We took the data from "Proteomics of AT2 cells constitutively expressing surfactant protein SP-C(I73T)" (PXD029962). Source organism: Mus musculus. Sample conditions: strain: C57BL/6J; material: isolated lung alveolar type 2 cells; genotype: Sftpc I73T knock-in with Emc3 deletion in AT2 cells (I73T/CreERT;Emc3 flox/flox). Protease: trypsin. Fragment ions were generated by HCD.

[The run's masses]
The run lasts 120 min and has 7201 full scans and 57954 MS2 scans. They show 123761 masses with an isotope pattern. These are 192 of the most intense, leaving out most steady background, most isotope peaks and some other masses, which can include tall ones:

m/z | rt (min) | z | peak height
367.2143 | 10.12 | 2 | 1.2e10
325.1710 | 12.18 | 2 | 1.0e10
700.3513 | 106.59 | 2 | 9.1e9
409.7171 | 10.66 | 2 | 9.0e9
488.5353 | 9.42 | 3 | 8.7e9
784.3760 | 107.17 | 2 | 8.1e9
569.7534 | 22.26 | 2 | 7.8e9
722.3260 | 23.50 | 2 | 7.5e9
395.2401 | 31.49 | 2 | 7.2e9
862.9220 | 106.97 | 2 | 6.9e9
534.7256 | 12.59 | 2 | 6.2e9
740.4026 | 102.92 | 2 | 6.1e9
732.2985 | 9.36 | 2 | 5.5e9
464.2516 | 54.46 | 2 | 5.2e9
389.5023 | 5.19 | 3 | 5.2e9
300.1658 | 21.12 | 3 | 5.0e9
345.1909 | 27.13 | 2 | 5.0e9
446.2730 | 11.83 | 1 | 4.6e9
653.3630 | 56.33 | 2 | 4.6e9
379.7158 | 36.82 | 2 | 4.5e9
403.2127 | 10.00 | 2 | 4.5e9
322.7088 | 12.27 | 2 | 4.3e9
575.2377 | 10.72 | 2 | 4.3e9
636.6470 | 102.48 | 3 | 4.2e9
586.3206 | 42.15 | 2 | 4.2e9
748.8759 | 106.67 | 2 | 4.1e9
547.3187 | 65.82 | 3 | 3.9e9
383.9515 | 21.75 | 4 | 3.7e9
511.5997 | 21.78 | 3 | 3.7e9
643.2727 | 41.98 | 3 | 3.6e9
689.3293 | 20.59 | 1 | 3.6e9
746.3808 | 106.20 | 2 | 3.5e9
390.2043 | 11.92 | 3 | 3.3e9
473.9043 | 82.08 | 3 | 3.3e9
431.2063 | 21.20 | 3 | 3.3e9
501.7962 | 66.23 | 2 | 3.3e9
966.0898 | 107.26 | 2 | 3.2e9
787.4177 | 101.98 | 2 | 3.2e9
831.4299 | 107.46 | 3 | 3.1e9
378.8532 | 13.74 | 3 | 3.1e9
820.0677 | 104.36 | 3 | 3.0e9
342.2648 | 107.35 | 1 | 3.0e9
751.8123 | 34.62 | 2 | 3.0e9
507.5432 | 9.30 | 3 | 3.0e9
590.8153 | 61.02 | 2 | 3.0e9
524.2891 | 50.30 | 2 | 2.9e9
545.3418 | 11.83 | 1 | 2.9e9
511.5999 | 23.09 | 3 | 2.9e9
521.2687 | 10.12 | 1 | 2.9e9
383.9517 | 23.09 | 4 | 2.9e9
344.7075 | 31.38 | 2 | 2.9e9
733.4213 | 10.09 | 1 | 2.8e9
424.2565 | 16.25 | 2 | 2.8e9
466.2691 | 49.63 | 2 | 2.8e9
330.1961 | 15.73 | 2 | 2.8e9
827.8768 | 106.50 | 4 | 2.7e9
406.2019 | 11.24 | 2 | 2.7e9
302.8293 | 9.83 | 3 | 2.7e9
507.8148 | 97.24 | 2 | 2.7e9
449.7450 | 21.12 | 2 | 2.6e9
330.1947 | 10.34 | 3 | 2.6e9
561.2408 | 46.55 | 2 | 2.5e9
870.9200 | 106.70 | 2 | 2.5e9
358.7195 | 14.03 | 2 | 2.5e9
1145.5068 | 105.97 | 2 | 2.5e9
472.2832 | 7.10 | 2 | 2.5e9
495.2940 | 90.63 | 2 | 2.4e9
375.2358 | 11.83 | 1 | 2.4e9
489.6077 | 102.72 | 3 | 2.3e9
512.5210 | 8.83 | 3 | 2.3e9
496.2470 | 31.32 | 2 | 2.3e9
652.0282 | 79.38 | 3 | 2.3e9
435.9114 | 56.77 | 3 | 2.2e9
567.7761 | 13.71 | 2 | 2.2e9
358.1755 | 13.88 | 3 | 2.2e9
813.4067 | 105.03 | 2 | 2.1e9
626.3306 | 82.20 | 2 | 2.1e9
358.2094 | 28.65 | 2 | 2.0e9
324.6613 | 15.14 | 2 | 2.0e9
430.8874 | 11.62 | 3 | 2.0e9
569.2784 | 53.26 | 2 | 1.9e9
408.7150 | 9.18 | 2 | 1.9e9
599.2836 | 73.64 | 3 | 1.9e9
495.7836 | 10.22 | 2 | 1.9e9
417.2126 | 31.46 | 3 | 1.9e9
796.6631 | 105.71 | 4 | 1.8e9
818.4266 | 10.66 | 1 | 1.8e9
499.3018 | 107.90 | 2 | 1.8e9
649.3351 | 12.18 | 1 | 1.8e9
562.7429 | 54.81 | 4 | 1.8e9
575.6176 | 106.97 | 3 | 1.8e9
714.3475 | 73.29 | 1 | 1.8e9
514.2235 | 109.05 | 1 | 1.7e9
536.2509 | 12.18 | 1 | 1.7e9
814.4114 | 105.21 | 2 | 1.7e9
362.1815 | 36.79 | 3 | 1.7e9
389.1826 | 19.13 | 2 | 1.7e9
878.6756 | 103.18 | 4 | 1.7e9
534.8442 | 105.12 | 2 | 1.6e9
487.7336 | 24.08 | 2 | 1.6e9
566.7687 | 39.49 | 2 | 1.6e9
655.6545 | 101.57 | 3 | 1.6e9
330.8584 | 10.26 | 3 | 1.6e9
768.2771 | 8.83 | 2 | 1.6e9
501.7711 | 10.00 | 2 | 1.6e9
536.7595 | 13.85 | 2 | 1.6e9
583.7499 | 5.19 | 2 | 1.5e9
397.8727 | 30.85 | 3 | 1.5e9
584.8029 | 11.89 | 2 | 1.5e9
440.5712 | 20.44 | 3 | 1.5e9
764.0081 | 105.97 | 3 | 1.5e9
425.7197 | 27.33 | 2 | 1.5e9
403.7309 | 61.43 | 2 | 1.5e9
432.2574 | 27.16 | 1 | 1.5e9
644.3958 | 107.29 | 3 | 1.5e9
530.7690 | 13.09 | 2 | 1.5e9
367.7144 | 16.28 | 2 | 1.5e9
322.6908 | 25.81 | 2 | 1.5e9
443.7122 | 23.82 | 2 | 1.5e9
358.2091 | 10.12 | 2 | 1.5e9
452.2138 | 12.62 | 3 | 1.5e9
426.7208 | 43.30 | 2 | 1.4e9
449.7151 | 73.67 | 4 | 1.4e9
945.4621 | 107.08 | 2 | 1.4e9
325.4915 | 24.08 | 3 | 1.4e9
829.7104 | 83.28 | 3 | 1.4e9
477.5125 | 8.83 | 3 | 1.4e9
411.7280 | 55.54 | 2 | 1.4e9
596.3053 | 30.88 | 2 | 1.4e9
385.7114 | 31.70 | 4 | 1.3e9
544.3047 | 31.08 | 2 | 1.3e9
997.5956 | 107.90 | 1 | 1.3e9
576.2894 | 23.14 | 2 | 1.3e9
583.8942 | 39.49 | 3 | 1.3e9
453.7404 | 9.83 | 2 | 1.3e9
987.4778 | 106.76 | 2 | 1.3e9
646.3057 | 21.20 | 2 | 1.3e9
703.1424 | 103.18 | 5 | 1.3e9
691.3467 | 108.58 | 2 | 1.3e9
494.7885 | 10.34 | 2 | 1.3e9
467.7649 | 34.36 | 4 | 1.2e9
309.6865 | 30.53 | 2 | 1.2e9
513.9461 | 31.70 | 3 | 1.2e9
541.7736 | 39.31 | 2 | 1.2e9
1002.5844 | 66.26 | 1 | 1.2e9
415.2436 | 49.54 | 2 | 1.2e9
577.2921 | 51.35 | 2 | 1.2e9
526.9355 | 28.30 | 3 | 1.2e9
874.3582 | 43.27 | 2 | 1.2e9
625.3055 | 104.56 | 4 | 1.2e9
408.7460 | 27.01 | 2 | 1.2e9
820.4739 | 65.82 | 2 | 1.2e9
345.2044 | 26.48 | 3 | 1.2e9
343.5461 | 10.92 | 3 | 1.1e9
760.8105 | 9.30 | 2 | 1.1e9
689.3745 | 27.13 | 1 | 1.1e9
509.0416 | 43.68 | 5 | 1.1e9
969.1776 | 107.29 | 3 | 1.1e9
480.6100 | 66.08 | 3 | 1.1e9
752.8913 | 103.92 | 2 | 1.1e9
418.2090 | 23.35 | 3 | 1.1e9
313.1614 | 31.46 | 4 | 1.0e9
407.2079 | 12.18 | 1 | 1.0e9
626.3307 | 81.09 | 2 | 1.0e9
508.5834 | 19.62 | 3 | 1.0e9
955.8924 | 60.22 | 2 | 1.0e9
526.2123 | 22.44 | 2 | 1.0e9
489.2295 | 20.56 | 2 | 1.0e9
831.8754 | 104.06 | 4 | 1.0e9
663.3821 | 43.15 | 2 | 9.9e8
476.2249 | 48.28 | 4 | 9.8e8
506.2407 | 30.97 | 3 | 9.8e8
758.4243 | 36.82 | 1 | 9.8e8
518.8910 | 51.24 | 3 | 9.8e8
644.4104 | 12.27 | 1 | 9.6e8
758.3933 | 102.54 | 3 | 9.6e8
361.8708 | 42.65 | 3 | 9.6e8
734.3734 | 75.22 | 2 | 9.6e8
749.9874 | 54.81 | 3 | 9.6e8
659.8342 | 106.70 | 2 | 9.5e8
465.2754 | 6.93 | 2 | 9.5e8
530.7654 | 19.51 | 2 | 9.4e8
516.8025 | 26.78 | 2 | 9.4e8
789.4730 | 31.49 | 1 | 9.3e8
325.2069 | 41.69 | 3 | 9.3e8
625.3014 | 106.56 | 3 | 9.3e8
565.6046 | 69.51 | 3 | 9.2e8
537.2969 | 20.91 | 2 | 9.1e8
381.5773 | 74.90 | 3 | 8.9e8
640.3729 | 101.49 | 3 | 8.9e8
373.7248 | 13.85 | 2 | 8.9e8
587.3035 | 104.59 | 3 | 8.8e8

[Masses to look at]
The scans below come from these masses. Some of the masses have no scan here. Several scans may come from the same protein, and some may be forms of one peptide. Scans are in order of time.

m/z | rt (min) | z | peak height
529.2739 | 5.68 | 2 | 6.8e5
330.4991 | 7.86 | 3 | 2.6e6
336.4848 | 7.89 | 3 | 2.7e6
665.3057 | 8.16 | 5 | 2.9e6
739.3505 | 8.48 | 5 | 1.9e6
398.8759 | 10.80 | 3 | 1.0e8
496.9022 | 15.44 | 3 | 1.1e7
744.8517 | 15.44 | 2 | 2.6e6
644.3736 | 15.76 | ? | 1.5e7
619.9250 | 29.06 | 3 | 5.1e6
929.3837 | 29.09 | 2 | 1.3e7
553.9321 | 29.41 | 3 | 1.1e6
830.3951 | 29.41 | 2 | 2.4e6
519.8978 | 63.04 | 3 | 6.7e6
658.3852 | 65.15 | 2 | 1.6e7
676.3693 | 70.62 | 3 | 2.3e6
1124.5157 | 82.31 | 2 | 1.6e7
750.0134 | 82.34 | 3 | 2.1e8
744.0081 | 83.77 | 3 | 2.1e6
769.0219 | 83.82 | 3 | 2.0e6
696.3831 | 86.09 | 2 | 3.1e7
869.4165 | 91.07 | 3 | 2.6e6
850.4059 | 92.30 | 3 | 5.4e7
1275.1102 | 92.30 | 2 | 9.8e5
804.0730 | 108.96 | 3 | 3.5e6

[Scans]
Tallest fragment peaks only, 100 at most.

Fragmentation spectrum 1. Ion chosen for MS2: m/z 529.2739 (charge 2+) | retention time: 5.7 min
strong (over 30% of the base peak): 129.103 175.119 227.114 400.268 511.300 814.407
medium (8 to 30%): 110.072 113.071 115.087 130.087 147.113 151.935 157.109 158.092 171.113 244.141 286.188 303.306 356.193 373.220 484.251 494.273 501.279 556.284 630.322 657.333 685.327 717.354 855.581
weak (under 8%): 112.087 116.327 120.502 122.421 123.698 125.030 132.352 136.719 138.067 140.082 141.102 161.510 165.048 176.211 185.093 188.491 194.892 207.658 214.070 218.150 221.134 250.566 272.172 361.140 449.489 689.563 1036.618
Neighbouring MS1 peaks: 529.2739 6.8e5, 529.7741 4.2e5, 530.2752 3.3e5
Peptide call: SRPSQEPTR - 0.99
From: DnaJ homolog subfamily B member 1 (Dnajb1, Q9QYJ3)
Fragment annotation: y1 = 175.119, y3 = 373.220, y5 = 630.322, y6 = 717.354, y7 = 814.407, b2 = 244.141, b5 = 556.284, b6 = 685.327, y1-H2O = 157.109, y1-NH3 = 158.092, y3-NH3 = 356.193, y4-H2O = 484.251, b2-NH3 = 227.114, a6 = 657.333, PS internal = 185.093, imm. R-NH3 = 112.087

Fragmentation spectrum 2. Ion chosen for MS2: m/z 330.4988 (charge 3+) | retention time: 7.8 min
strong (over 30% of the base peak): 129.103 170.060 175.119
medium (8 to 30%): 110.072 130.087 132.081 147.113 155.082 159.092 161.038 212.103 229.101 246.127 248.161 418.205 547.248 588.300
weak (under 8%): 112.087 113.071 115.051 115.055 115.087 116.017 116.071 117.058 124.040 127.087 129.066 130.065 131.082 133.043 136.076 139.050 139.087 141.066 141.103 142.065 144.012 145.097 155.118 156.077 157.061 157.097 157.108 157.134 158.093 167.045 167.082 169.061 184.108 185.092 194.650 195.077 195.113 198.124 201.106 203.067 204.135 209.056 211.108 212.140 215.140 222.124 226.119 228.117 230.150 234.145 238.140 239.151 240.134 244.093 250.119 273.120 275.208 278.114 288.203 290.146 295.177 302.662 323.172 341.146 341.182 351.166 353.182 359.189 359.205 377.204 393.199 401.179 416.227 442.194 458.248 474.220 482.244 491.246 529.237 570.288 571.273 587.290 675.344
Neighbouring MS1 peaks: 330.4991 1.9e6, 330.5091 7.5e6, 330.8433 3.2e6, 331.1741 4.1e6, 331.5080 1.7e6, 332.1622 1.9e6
Peptide call: WQKEQDR - 0.98
From: LIM domain only 7 (Lmo7, A0AAQ4VMW3)
Fragment annotation: y1 = 175.119, y2 = 290.146, y3 = 418.205, y4 = 547.248, y5 = 675.344, b3 2+ = 222.124, y1-H2O = 157.108, y1-NH3 = 158.093, y2-NH3 = 273.120, y3-NH3 = 401.179, y4-H2O = 529.237, y6-H2O 2+ = 393.199, imm. R-NH3 = 112.087, imm. W = 159.092

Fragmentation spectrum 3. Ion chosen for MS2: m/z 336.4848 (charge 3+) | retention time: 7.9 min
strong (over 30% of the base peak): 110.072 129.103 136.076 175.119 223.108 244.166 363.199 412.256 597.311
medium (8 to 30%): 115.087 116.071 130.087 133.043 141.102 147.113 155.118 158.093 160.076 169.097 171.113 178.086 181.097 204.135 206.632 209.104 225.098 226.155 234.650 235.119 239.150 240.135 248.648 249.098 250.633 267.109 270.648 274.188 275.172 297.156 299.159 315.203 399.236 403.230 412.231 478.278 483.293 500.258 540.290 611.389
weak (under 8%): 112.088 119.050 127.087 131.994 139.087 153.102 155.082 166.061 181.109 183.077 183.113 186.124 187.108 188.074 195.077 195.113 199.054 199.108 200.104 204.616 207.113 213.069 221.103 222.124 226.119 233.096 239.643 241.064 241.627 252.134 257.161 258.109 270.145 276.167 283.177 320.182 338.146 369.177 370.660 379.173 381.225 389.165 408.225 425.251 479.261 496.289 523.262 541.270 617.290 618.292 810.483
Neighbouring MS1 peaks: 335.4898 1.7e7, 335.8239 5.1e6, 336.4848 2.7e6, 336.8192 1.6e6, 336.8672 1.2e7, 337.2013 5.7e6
Peptide call: SYC[+57.0215]PHSTR - 0.99
From: Thioredoxin reductase 3 (Txnrd3, Q99MD6)
Fragment annotation: y1 = 175.119, y2 = 276.167, y3 = 363.199, y4 = 500.258, y4 2+ = 250.633, y5 = 597.311, y5 2+ = 299.159, y6 2+ = 379.173, y1-NH3 = 158.093, y4-H2O 2+ = 241.627, y6-NH3 2+ = 370.660, a2 = 223.108, imm. H = 110.072, imm. R-NH3 = 112.088, imm. C(cam) = 133.043, imm. Y = 136.076
Likely interfering peptide: TPAQKAPAPK/3 at m/z 336.87, with y1 = 147.113, b2 = 199.108, y2 = 244.166, b3 = 270.145, y3 = 315.203, y4 = 412.256, y5 = 483.293, y6 = 611.389, y8 = 810.483

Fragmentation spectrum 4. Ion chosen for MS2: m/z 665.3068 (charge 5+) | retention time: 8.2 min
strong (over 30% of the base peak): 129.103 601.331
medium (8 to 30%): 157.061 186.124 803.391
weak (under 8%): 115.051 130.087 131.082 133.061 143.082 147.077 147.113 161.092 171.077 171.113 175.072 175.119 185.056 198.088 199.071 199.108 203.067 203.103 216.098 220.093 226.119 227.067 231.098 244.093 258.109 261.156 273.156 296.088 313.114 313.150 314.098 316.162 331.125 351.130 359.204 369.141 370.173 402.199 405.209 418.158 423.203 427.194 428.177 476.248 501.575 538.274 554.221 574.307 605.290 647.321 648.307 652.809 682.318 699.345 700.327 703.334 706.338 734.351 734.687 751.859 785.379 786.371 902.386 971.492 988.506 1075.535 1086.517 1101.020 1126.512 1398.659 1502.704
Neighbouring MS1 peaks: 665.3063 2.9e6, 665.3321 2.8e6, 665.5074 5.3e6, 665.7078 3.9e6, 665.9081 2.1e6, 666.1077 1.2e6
Peptide call: SDQSSTEDSGKPTGGNSGKPTGGDSGKPTEAGSNK - 0.90
From: Trans-Golgi network integral membrane protein 1 (Tgoln1, Q62313)
Fragment annotation: y1 = 147.113, y2 = 261.156, y2 2+ = 131.082, y4 = 405.209, y5 = 476.248, y6 = 605.290, y7 = 706.338, y8 = 803.391, y8 2+ = 402.199, y10 = 988.506, y11 = 1075.535, y11 2+ = 538.274, y14 2+ = 652.809, y15 2+ = 703.334, y16 = 1502.704, y16 2+ = 751.859, y16 3+ = 501.575, y24 2+ = 1101.020, y24 3+ = 734.351, b2 = 203.067, b3 = 331.125, b4 = 418.158, y1-H2O = 129.103, y1-NH3 = 130.087, y8-H2O = 785.379, y8-NH3 = 786.371, b2-H2O = 185.056, b3-H2O = 313.114, b3-NH3 = 314.098, b19-NH3 2+ = 902.386, a2 = 175.072, TGG-H2O internal = 198.088, TGG internal = 216.098, EAG internal = 258.109, SGK internal = 273.156, PTGG internal = 313.150, PTGGN internal = 427.194, PTGGD internal = 428.177, y24 3+ 13C = 734.687

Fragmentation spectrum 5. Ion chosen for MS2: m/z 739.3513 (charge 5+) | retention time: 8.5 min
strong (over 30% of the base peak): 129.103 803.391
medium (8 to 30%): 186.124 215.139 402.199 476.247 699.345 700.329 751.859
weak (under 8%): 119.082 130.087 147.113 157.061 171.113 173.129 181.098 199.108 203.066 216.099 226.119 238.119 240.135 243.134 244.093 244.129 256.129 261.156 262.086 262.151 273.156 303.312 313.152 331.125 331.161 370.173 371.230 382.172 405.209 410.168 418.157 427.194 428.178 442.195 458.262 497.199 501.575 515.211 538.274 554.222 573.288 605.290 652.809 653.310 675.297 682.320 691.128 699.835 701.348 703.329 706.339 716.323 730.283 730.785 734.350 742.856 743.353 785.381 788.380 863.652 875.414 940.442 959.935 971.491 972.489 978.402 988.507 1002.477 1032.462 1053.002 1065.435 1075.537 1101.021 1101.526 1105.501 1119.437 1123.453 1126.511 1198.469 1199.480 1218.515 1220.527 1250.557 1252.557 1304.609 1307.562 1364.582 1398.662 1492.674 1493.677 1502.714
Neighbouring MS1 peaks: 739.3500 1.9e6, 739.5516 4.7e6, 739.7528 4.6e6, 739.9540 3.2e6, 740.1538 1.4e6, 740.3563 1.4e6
Relative to scan 4, this peptide measures about 370.22 Da heavier. The peaks in common include scan 4's y11 2+, y14 2+, y15 2+, y16, y16 2+, y16 3+, y24 2+ and y24 3+. Shifted by that mass: scan 4's b2 to 573.288 (b5 here), b3 to 701.348 (b6 here), b4 to 788.380 (b7 here).
Peptide call: LEKSDQSSTEDSGKPTGGNSGKPTGGDSGKPTEAGSNK - 0.99
From: Trans-Golgi network integral membrane protein 1 (Tgoln1, Q62313)
Fragment annotation: y1 = 147.113, y2 = 261.156, y4 = 405.209, y5 = 476.247, y6 = 605.290, y7 = 706.339, y8 = 803.391, y8 2+ = 402.199, y10 = 988.507, y11 = 1075.537, y11 2+ = 538.274, y14 = 1304.609, y14 2+ = 652.809, y15 2+ = 703.329, y16 = 1502.714, y16 2+ = 751.859, y16 3+ = 501.575, y24 2+ = 1101.021, y24 3+ = 734.350, b2 = 243.134, b3 = 371.230, b4 = 458.262, b5 = 573.288, b6 = 701.348, b7 = 788.380, b8 = 875.414, b10 = 1105.501, b11 = 1220.527, b12 = 1307.562, b13 = 1364.582, b14 = 1492.674, b19 2+ = 959.935, y1-H2O = 129.103, y1-NH3 = 130.087, y2-NH3 = 244.129, y3-NH3 = 331.161, y8-H2O = 785.381, y16-H2O 2+ = 742.856, y16-NH3 2+ = 743.353, a2 = 215.139, PT-CO internal = 171.113, PT-H2O internal = 181.098, GK internal = 186.124, PT internal = 199.108, SD internal = 203.066, QS internal = 216.099, PTG-H2O internal = 238.119, DQ internal = 244.093, PTG internal = 256.129, SGK internal = 273.156, PTGG internal = 313.152, SDQ internal = 331.125, SDQS internal = 418.157, PTGGN internal = 427.194, PTGGD internal = 428.178, PTGGDS internal = 515.211, y14 2+ 13C = 653.310, y24 2+ 13C = 1101.526, b14 13C = 1493.677

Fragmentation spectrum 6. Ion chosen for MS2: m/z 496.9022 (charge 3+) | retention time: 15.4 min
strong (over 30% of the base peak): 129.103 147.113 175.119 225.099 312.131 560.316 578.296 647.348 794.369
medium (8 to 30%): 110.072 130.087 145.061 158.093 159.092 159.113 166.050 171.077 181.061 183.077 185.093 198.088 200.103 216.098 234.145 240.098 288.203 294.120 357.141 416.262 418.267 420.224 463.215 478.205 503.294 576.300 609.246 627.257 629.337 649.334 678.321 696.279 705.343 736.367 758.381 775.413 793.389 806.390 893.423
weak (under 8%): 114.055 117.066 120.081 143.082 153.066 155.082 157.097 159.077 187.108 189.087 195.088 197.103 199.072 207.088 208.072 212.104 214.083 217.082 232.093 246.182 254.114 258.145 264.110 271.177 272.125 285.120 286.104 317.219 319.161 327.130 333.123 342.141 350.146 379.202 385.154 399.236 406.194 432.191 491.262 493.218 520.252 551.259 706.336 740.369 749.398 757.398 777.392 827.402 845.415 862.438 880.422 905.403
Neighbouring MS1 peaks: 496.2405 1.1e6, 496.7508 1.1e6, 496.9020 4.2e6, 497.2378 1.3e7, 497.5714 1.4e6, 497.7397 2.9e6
Peptide call: SHSPSMSQSGSQLR - 0.99
From: LIM domain only 7 (Lmo7, A0AAQ4VMW3)
Fragment annotation: y1 = 175.119, y2 = 288.203, y3 = 416.262, y4 = 503.294, y5 = 560.316, y6 = 647.348, y7 = 775.413, y8 = 862.438, b2 = 225.099, b3 = 312.131, b6 = 627.257, y1-NH3 = 158.093, y2-NH3 = 271.177, y3-NH3 = 399.236, y6-H2O = 629.337, y7-H2O = 757.398, y7-NH3 = 758.381, y7-H2O 2+ = 379.202, y8-NH3 = 845.415, b2-H2O = 207.088, b3-H2O = 294.120, b5-H2O = 478.205, b6-H2O = 609.246, b7-H2O = 696.279, a2 = 197.103, SG-CO internal = 117.066, SG internal = 145.061, SP-CO internal = 157.097, SP internal = 185.093, SQ-H2O internal = 198.088, SGS-H2O internal = 214.083, SQ internal = 216.098, SGS internal = 232.093, SPS-H2O internal = 254.114, SPS internal = 272.125, imm. H = 110.072
Likely interfering peptide: RTFDSAVAK/2 at m/z 497.77, with y1 = 147.113, y3 = 317.219, b4 = 520.252, b6 = 678.321, b7 = 777.392

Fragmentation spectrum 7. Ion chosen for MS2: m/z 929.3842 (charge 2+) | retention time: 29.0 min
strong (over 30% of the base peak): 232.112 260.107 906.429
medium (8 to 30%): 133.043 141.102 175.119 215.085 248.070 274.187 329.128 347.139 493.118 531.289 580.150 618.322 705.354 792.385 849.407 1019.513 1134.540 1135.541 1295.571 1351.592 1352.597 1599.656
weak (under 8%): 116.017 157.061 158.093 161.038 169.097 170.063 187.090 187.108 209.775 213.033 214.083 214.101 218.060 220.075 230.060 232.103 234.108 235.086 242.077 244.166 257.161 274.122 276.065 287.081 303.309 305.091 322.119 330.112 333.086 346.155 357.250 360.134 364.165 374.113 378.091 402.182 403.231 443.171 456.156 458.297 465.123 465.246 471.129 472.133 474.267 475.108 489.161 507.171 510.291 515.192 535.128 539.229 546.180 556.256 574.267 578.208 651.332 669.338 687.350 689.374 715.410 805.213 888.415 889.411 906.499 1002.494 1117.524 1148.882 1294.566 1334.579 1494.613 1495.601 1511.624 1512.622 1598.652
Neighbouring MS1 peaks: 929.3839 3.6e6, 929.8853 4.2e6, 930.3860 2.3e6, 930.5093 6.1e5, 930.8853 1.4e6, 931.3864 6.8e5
Peptide call: C[+57.0215]VSC[+57.0215]GC[+57.0215]DLGGSSSGAEVR - 0.99
From: LIM domain only 7 (Lmo7, A0AAQ4VMW3)
Fragment annotation: y1 = 175.119, y2 = 274.187, y3 = 403.231, y4 = 474.267, y5 = 531.289, y6 = 618.322, y7 = 705.354, y8 = 792.385, y9 = 849.407, y10 = 906.429, y11 = 1019.513, y12 = 1134.540, y13 = 1294.566, y14 = 1351.592, y15 = 1511.624, y16 = 1598.652, b2 = 260.107, b3 = 347.139, b4 = 507.171, y1-NH3 = 158.093, y2-NH3 = 257.161, y10-H2O = 888.415, y11-NH3 = 1002.494, b3-H2O = 329.128, b4-H2O = 489.161, b5-H2O = 546.180, a1 = 133.043, a2 = 232.112, VS-H2O internal = 169.097, VS internal = 187.108, C[+57.0215]G internal = 218.060, SC[+57.0215]-CO internal = 220.075, SC[+57.0215]-H2O internal = 230.060, SC[+57.0215] internal = 248.070, C[+57.0215]D internal = 276.065, SC[+57.0215]G-H2O internal = 287.081, SC[+57.0215]G internal = 305.091, GC[+57.0215]D internal = 333.086, C[+57.0215]GC[+57.0215] internal = 378.091, SC[+57.0215]GC[+57.0215] internal = 465.123, C[+57.0215]GC[+57.0215]D internal = 493.118, y12 13C = 1135.541

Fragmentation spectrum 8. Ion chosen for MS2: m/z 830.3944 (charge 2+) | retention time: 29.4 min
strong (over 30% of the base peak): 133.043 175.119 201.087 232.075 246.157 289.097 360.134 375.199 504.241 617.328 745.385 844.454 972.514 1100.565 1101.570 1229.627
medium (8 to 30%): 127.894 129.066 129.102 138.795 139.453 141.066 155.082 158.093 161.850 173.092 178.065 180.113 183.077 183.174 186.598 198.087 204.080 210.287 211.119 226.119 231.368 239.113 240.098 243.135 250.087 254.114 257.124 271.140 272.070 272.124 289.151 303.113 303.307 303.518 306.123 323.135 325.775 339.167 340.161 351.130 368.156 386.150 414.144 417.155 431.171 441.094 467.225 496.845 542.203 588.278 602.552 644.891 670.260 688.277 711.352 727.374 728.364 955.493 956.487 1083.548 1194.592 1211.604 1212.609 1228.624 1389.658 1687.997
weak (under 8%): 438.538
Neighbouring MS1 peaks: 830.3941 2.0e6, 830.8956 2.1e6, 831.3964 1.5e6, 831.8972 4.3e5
Peptide call: EAAC[+57.0215]QQQVQIEEAR - 0.99
From: Agrin (Agrn, A2ASQ1)
Fragment annotation: y1 = 175.119, y2 = 246.157, y3 = 375.199, y4 = 504.241, y5 = 617.328, y6 = 745.385, y7 = 844.454, y8 = 972.514, y9 = 1100.565, y10 = 1228.624, b2 = 201.087, b3 = 272.124, b6 = 688.277, y1-NH3 = 158.093, y6-H2O = 727.374, y6-NH3 = 728.364, y8-NH3 = 955.493, y9-NH3 = 1083.548, y10-NH3 = 1211.604, b2-H2O = 183.077, b3-H2O = 254.114, b4-H2O = 414.144, b5-H2O = 542.203, b6-H2O = 670.260, a2 = 173.092, AC[+57.0215]-CO internal = 204.080, AC[+57.0215] internal = 232.075, IE internal = 243.135, QQ internal = 257.124, C[+57.0215]Q internal = 289.097, AAC[+57.0215] internal = 303.113, AC[+57.0215]Q internal = 360.134, C[+57.0215]QQ internal = 417.155, AAC[+57.0215]Q internal = 431.171, imm. C(cam) = 133.043, y10-NH3 13C = 1212.609, y10 13C = 1229.627

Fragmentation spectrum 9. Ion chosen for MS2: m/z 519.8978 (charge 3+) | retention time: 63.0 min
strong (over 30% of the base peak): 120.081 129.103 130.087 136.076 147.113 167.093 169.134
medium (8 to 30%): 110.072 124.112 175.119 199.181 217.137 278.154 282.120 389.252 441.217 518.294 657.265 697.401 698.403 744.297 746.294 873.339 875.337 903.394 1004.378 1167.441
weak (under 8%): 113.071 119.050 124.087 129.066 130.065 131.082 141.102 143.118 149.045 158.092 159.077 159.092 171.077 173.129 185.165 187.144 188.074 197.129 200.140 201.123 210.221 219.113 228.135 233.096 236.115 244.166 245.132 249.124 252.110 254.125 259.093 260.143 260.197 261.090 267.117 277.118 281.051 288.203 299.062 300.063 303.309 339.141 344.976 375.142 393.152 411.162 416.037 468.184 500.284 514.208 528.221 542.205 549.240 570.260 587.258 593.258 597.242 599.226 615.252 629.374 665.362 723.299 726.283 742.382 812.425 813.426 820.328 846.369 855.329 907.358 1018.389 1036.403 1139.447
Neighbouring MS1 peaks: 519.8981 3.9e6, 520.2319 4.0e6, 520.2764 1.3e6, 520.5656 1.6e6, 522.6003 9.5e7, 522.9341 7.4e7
Peptide call: LMESH[+57.0215]GFEEYMK - 0.70
From: Fatty acid-binding protein 5 (Fabp5, Q05816), if the peptide is right
Fragment annotation: y1 = 147.113, y2 = 278.154, y3 = 441.217, y4 = 570.260, y6 = 846.369, y7 = 903.394, y8 2+ = 549.240, b2 = 245.132, y1-H2O = 129.103, y1-NH3 = 130.087, y2-H2O = 260.143, y4-NH3 2+ = 277.118, a2 = 217.137, SH[+57.0215]G internal = 339.141, ESH[+57.0215]-H2O internal = 393.152, ESH[+57.0215] internal = 411.162, ESH[+57.0215]G internal = 468.184, H[+57.0215]GFE internal = 528.221, MESH[+57.0215] internal = 542.205, imm. H = 110.072, imm. F = 120.081, imm. Y = 136.076

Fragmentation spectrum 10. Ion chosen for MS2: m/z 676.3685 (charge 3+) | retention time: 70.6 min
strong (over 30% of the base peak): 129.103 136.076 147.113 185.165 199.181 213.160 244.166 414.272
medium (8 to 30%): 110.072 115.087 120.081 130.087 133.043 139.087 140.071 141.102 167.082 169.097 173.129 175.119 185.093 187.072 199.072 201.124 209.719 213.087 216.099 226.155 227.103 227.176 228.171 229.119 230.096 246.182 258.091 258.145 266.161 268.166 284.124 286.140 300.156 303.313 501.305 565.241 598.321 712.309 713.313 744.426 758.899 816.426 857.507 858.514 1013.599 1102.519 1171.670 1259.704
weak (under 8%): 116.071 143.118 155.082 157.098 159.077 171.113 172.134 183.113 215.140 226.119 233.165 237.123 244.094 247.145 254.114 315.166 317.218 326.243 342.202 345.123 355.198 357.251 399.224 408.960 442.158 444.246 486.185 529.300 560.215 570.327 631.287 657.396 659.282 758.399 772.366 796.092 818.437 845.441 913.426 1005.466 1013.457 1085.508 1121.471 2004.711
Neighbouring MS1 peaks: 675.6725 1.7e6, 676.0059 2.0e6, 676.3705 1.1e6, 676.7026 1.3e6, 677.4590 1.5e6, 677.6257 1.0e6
Peptide call: VLLDAPC[+57.0215]SGTGVISKDPAVK - 0.99
From: Nucleolar protein 1 (Nop2, E9QN31)
Fragment annotation: y1 = 147.113, y2 = 246.182, y3 = 317.218, y4 = 414.272, y5 = 529.300, y6 = 657.396, y7 = 744.426, y8 = 857.507, y10 = 1013.599, y12 = 1171.670, y15 2+ = 758.399, b2 = 213.160, b3 = 326.243, y1-H2O = 129.103, y1-NH3 = 130.087, y2-H2O = 228.171, a2 = 185.165, GTG internal = 216.099, TGV internal = 258.145, PAV internal = 268.166, DAP internal = 284.124, LDA internal = 300.156, GTGV internal = 315.166, LLD internal = 342.202, PC[+57.0215]S internal = 345.123, ISKD internal = 444.246, PC[+57.0215]SGTG internal = 560.215, imm. C(cam) = 133.043, y15 2+ 13C = 758.899, y8 13C = 858.514

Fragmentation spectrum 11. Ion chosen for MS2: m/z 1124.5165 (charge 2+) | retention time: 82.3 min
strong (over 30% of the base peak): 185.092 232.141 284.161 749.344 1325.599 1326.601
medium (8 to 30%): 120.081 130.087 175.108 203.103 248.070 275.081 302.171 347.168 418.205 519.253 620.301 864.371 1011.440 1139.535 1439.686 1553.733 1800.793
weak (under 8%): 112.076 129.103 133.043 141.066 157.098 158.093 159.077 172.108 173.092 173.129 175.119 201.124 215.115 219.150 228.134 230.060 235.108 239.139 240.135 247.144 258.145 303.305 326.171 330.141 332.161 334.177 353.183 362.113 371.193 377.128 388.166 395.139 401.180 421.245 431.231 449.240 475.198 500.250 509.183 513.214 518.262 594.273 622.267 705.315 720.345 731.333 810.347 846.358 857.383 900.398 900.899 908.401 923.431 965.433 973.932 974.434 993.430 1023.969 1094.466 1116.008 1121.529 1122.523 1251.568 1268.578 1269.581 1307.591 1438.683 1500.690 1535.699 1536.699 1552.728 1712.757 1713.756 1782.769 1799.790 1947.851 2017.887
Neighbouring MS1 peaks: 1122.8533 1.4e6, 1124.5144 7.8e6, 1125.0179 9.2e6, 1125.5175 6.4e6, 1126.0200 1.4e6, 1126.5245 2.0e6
Peptide call: TTVFSC[+57.0215]NLGEKFDETTADGR - 0.99
From: Fatty acid-binding protein 5 (Fabp5, Q05816)
Fragment annotation: y1 = 175.119, y2 = 232.141, y3 = 347.168, y4 = 418.205, y5 = 519.253, y6 = 620.301, y7 = 749.344, y8 = 864.371, y9 = 1011.440, y10 = 1139.535, y11 = 1268.578, y12 = 1325.599, y13 = 1438.683, y14 = 1552.728, y15 = 1712.757, y16 = 1799.790, y16 2+ = 900.398, y17 2+ = 973.932, b2 = 203.103, b3 = 302.171, b4 = 449.240, b7 = 810.347, b8 = 923.431, y1-NH3 = 158.093, y2-NH3 = 215.115, y3-NH3 = 330.141, y4-NH3 = 401.180, y7-H2O = 731.333, y8-H2O = 846.358, y9-H2O = 993.430, y10-H2O = 1121.529, y12-H2O = 1307.591, y14-NH3 = 1535.699, y16-NH3 = 1782.769, b2-H2O = 185.092, b3-H2O = 284.161, b4-H2O = 431.231, b5-H2O = 518.262, a2 = 175.108, a4 = 421.245, parent-NH3 2+ = 1116.008, TA internal = 173.092, TV-CO internal = 173.129, TV internal = 201.124, VF-CO internal = 219.150, NL internal = 228.134, SC[+57.0215]-H2O internal = 230.060, FS internal = 235.108, EK-H2O internal = 240.135, VF internal = 247.144, SC[+57.0215] internal = 248.070, EK internal = 258.145, C[+57.0215]N internal = 275.081, VFS internal = 334.177, SC[+57.0215]N internal = 362.113, FSC[+57.0215]-H2O internal = 377.128, C[+57.0215]NL internal = 388.166, FSC[+57.0215] internal = 395.139, SC[+57.0215]NL internal = 475.198, FSC[+57.0215]N internal = 509.183, imm. F = 120.081, imm. C(cam) = 133.043, y16 2+ 13C = 900.899, y10-H2O 13C = 1122.523, y11 13C = 1269.581, y12 13C = 1326.601, y13 13C = 1439.686, y14-NH3 13C = 1536.699

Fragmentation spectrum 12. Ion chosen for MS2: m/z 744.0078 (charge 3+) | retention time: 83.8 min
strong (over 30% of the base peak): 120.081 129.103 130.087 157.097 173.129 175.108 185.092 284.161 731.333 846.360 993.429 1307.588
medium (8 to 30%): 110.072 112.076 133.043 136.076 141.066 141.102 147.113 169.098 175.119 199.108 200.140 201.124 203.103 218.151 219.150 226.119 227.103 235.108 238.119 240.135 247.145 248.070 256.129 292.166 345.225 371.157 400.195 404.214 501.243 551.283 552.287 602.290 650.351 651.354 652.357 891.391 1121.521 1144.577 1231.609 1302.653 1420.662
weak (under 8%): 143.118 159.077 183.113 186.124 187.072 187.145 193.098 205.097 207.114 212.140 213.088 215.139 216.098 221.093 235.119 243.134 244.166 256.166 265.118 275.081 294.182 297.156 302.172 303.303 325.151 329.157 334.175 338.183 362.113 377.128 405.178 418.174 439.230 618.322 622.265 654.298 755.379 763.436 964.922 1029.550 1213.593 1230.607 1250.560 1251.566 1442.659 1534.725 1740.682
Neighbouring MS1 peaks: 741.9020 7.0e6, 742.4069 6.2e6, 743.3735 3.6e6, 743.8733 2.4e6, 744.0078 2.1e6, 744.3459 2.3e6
Relative to scan 11, this peptide measures about 18.02 Da lighter. Shared peaks include scan 11's b2, b3 and y1. Shifted by that mass: that scan's y3 to 329.157, y4 to 400.195, y5 to 501.243, y6 to 602.290, y7 to 731.333.
Peptide call: TTVFSC[+57.0215]NLGEKFDETTAD[-18.0106]GR - 0.85
From: Fatty acid-binding protein 5 (Fabp5, Q05816)
Fragment annotation: y1 = 175.119, y3 = 329.157, y4 = 400.195, y5 = 501.243, y6 = 602.290, y7 = 731.333, y8 = 846.360, y9 = 993.429, y10 = 1121.521, y11 = 1250.560, y12 = 1307.588, y12 2+ = 654.298, y13 = 1420.662, y14 = 1534.725, y16 2+ = 891.391, y17 2+ = 964.922, b2 = 203.103, b3 = 302.172, b2-H2O = 185.092, b3-H2O = 284.161, a2 = 175.108, VFS internal = 334.175, SC[+57.0215]N internal = 362.113, TTAD[-18.0106] internal = 371.157, imm. F = 120.081, imm. C(cam) = 133.043, y11 13C = 1251.566

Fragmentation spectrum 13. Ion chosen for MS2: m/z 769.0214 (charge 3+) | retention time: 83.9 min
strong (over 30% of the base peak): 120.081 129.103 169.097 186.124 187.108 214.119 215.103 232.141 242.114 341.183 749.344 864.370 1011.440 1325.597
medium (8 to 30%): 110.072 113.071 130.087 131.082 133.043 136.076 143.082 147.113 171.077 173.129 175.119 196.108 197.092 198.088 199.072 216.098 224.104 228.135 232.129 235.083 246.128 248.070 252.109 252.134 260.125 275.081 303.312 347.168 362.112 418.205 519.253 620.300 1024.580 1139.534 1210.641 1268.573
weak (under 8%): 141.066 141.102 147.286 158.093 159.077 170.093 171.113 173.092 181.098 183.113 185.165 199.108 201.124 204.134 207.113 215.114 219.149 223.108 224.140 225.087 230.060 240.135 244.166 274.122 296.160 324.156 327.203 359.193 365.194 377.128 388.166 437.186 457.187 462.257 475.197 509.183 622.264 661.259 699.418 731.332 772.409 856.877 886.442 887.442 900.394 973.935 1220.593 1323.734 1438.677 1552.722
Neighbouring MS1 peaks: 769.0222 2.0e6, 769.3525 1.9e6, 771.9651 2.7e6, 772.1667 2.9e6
Relative to scan 11, this peptide measures about 57.02 Da heavier. Shared peaks include that scan's y9, y10, y11, y12, y13, y14, y16 2+ and y17 2+. Moved by the same mass: that scan's b2 to 260.125, b3 to 359.193.
Peptide call: [+57.0215]-TTVFSC[+57.0215]NLGEKFDETTADGR - 0.90
From: Fatty acid-binding protein 5 (Fabp5, Q05816)
Fragment annotation: y1 = 175.119, y2 = 232.141, y3 = 347.168, y4 = 418.205, y5 = 519.253, y6 = 620.300, y7 = 749.344, y8 = 864.370, y9 = 1011.440, y10 = 1139.534, y11 = 1268.573, y12 = 1325.597, y13 = 1438.677, y14 = 1552.722, y15 2+ = 856.877, y16 2+ = 900.394, y17 2+ = 973.935, b1 = 159.077, b2 = 260.125, b3 = 359.193, y1-NH3 = 158.093, y2-NH3 = 215.114, y7-H2O = 731.332, b2-H2O = 242.114, b3-H2O = 341.183, a1 = 131.082, a2 = 232.129, LG internal = 171.113, TA internal = 173.092, TV-CO internal = 173.129, TV-H2O internal = 183.113, TV internal = 201.124, NL internal = 228.135, SC[+57.0215]-H2O internal = 230.060, SC[+57.0215] internal = 248.070, C[+57.0215]N internal = 275.081, SC[+57.0215]N internal = 362.112, C[+57.0215]NL internal = 388.166, SC[+57.0215]NL internal = 475.197, FSC[+57.0215]N internal = 509.183, imm. F = 120.081, imm. C(cam) = 133.043

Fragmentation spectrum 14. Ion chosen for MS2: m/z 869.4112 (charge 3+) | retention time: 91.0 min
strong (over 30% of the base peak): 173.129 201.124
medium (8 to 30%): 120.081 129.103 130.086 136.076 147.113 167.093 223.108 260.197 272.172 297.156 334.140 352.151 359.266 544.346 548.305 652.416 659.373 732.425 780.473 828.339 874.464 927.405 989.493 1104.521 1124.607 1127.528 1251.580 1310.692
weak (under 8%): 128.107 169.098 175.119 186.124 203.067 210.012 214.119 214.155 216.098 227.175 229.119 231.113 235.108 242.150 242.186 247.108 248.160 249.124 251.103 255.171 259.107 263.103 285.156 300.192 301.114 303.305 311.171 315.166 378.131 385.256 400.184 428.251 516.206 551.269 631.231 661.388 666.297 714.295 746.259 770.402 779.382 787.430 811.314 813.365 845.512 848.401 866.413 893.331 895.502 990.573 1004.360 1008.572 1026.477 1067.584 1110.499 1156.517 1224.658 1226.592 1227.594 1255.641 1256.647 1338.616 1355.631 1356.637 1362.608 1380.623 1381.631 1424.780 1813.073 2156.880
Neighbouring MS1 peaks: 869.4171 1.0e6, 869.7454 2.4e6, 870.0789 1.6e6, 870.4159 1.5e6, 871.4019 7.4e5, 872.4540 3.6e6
Peptide call: SIVNNGH[+57.0215]SFNVEFDDSQDNAVLK - 0.70
From: Carbonic anhydrase 2 (Ca2, P00920), if the peptide is right
Fragment annotation: y1 = 147.113, y2 = 260.197, y3 = 359.266, y5 = 544.346, y6 = 659.373, y7 = 787.430, y8 = 874.464, y9 = 989.493, y10 = 1104.521, y11 = 1251.580, y12 = 1380.623, b2 = 201.124, b3 = 300.192, b7 = 779.382, b8 = 866.413, b10 = 1127.528, b11 = 1226.592, b12 = 1355.631, y1-H2O = 129.103, y1-NH3 = 130.086, y2-H2O = 242.186, y7-NH3 = 770.402, y12-H2O = 1362.608, b8-H2O = 848.401, b10-NH3 = 1110.499, b12-NH3 = 1338.616, a2 = 173.129, VN-CO internal = 186.124, DS internal = 203.067, VN internal = 214.119, SQ internal = 216.098, VE internal = 229.119, SF internal = 235.108, FD internal = 263.103, NAV internal = 285.156, DNA internal = 301.114, FDD internal = 378.131, DNAV internal = 400.184, imm. F = 120.081, b11 13C = 1227.594, b12 13C = 1356.637, y12 13C = 1381.631

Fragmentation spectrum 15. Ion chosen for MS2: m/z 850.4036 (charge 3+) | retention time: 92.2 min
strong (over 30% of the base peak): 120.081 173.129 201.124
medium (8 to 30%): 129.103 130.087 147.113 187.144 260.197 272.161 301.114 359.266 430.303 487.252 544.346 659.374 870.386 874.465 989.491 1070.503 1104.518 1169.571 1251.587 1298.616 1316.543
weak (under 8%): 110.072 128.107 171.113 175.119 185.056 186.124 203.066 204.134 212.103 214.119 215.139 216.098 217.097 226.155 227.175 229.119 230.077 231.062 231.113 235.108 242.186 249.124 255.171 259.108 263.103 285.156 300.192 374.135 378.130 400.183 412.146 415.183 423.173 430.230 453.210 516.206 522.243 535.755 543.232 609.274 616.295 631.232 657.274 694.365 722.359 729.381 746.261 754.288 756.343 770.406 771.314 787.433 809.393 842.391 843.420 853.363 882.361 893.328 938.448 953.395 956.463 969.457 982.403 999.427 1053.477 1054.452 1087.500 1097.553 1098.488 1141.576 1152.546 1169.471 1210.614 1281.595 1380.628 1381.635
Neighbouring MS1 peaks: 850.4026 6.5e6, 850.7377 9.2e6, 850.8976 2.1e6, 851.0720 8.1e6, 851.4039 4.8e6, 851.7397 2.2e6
Peptide call: SIVNNGHSFNVEFDDSQDNAVLK - 0.99
From: Carbonic anhydrase 2 (Ca2, P00920)
Fragment annotation: y1 = 147.113, y2 = 260.197, y3 = 359.266, y4 = 430.303, y5 = 544.346, y6 = 659.374, y7 = 787.433, y8 = 874.465, y9 = 989.491, y10 = 1104.518, y11 = 1251.587, y12 = 1380.628, b2 = 201.124, b3 = 300.192, b7 = 722.359, b8 = 809.393, b9 = 956.463, b10 = 1070.503, b10 2+ = 535.755, b11 = 1169.571, b12 = 1298.616, y1-H2O = 129.103, y1-NH3 = 130.087, y2-H2O = 242.186, y7-NH3 = 770.406, y10-NH3 = 1087.500, b9-H2O = 938.448, b10-NH3 = 1053.477, b11-NH3 = 1152.546, b12-NH3 = 1281.595, a2 = 173.129, a7 = 694.365, a11 = 1141.576, AV internal = 171.113, DS-H2O internal = 185.056, VN-CO internal = 186.124, DS internal = 203.066, VN internal = 214.119, SQ internal = 216.098, SF-H2O internal = 217.097, VE internal = 229.119, DN internal = 230.077, DD internal = 231.062, SF internal = 235.108, FD internal = 263.103, NAV internal = 285.156, DNA internal = 301.114, FDD internal = 378.130, DNAV internal = 400.183, NNGH internal = 423.173, imm. H = 110.072, imm. F = 120.081, y12 13C = 1381.635

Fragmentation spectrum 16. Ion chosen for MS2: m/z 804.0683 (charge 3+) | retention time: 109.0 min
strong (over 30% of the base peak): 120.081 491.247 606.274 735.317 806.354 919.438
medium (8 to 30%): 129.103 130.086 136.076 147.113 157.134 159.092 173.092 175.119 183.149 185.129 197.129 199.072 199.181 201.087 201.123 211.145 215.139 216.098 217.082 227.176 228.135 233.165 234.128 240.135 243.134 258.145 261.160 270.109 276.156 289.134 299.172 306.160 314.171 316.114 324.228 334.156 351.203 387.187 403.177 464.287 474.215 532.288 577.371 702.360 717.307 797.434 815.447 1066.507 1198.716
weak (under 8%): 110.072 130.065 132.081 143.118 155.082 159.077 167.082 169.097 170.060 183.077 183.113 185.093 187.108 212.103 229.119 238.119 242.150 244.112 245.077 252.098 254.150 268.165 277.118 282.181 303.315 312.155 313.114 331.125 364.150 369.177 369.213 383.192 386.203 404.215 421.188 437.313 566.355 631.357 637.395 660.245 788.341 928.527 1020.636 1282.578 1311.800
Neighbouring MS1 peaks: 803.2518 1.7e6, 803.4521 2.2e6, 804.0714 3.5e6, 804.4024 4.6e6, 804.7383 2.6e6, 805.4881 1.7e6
Peptide call: WFSAPLLLEASEFLAEDSQEK - 0.99
From: UDP-glucose:glycoprotein glucosyltransferase 1 (Uggt1, Q6P5E4)
Fragment annotation: y1 = 147.113, y2 = 276.156, y3 = 404.215, y4 = 491.247, y5 = 606.274, y6 = 735.317, y7 = 806.354, y8 = 919.438, y9 = 1066.507, y11 = 1282.578, b2 = 334.156, b3 = 421.188, b6 = 702.360, b7 = 815.447, b8 = 928.527, y1-H2O = 129.103, y1-NH3 = 130.086, y2-H2O = 258.145, y3-H2O = 386.203, y3-NH3 = 387.187, y6-H2O = 717.307, y7-H2O = 788.341, b3-H2O = 403.177, b4-H2O = 474.215, b7-H2O = 797.434, a2 = 306.160, LA-CO internal = 157.134, SA internal = 159.077, AP internal = 169.097, EA-CO internal = 173.092, EA-H2O internal = 183.077, PL-CO internal = 183.149, LA internal = 185.129, SE-H2O internal = 199.072, LL-CO internal = 199.181, EA internal = 201.087, PL internal = 211.145, LE-CO internal = 215.139, SQ internal = 216.098, SE internal = 217.082, LL internal = 227.176, FL-CO internal = 233.165, LE internal = 243.134, ED internal = 245.077, FL internal = 261.160, EF internal = 277.118, APL internal = 282.181, DSQ-H2O internal = 313.114, LEA internal = 314.171, AED internal = 316.114, PLL internal = 324.228, DSQ internal = 331.125, SEF internal = 364.150, SAPL internal = 369.213, PLLL internal = 437.313, PLLLE internal = 566.355, PLLLEA internal = 637.395, imm. F = 120.081, imm. W = 159.092

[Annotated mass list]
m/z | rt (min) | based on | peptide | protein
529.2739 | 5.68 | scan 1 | SRPSQEPTR | Dnajb1
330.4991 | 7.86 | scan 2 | WQKEQDR | Lmo7
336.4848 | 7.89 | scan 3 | SYC[+57.0215]PHSTR | Txnrd3
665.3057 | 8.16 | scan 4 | SDQSSTEDSGKPTGGNSGKPTGGDSGKPTEAGSNK | Tgoln1
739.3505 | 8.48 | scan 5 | LEKSDQSSTEDSGKPTGGNSGKPTGGDSGKPTEAGSNK | Tgoln1
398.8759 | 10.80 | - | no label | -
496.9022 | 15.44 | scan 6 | SHSPSMSQSGSQLR | Lmo7
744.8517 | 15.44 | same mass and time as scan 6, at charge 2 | SHSPSMSQSGSQLR | Lmo7
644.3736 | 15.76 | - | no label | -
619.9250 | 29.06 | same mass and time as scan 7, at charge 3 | C[+57.0215]VSC[+57.0215]GC[+57.0215]DLGGSSSGAEVR | Lmo7
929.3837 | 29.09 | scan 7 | C[+57.0215]VSC[+57.0215]GC[+57.0215]DLGGSSSGAEVR | Lmo7
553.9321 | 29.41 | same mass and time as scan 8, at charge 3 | EAAC[+57.0215]QQQVQIEEAR | Agrn
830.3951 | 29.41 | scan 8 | EAAC[+57.0215]QQQVQIEEAR | Agrn
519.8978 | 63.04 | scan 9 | LMESH[+57.0215]GFEEYMK (uncertain) | Fabp5, if the peptide is right
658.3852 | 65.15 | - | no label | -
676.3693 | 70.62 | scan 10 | VLLDAPC[+57.0215]SGTGVISKDPAVK | Nop2
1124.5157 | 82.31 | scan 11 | TTVFSC[+57.0215]NLGEKFDETTADGR | Fabp5
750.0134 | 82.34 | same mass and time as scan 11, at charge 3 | TTVFSC[+57.0215]NLGEKFDETTADGR | Fabp5
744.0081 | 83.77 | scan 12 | TTVFSC[+57.0215]NLGEKFDETTAD[-18.0106]GR | Fabp5
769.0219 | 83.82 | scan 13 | [+57.0215]-TTVFSC[+57.0215]NLGEKFDETTADGR | Fabp5
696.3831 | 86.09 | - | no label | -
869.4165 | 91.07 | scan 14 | SIVNNGH[+57.0215]SFNVEFDDSQDNAVLK (uncertain) | Ca2, if the peptide is right
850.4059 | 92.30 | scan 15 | SIVNNGHSFNVEFDDSQDNAVLK | Ca2
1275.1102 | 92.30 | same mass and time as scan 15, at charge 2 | SIVNNGHSFNVEFDDSQDNAVLK | Ca2
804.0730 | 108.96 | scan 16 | WFSAPLLLEASEFLAEDSQEK | Uggt1

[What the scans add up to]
- Scans 2, 6 and 7: 3 peptides of LIM domain only 7 (Lmo7, A0AAQ4VMW3). These scans cover residues 1245-1251, 1621-1634 and 1673-1690 of its 1713 residues.
- Scans 4 and 5: 2 peptides of Trans-Golgi network integral membrane protein 1 (Tgoln1, Q62313). These scans cover residues 123-160 of its 353 residues.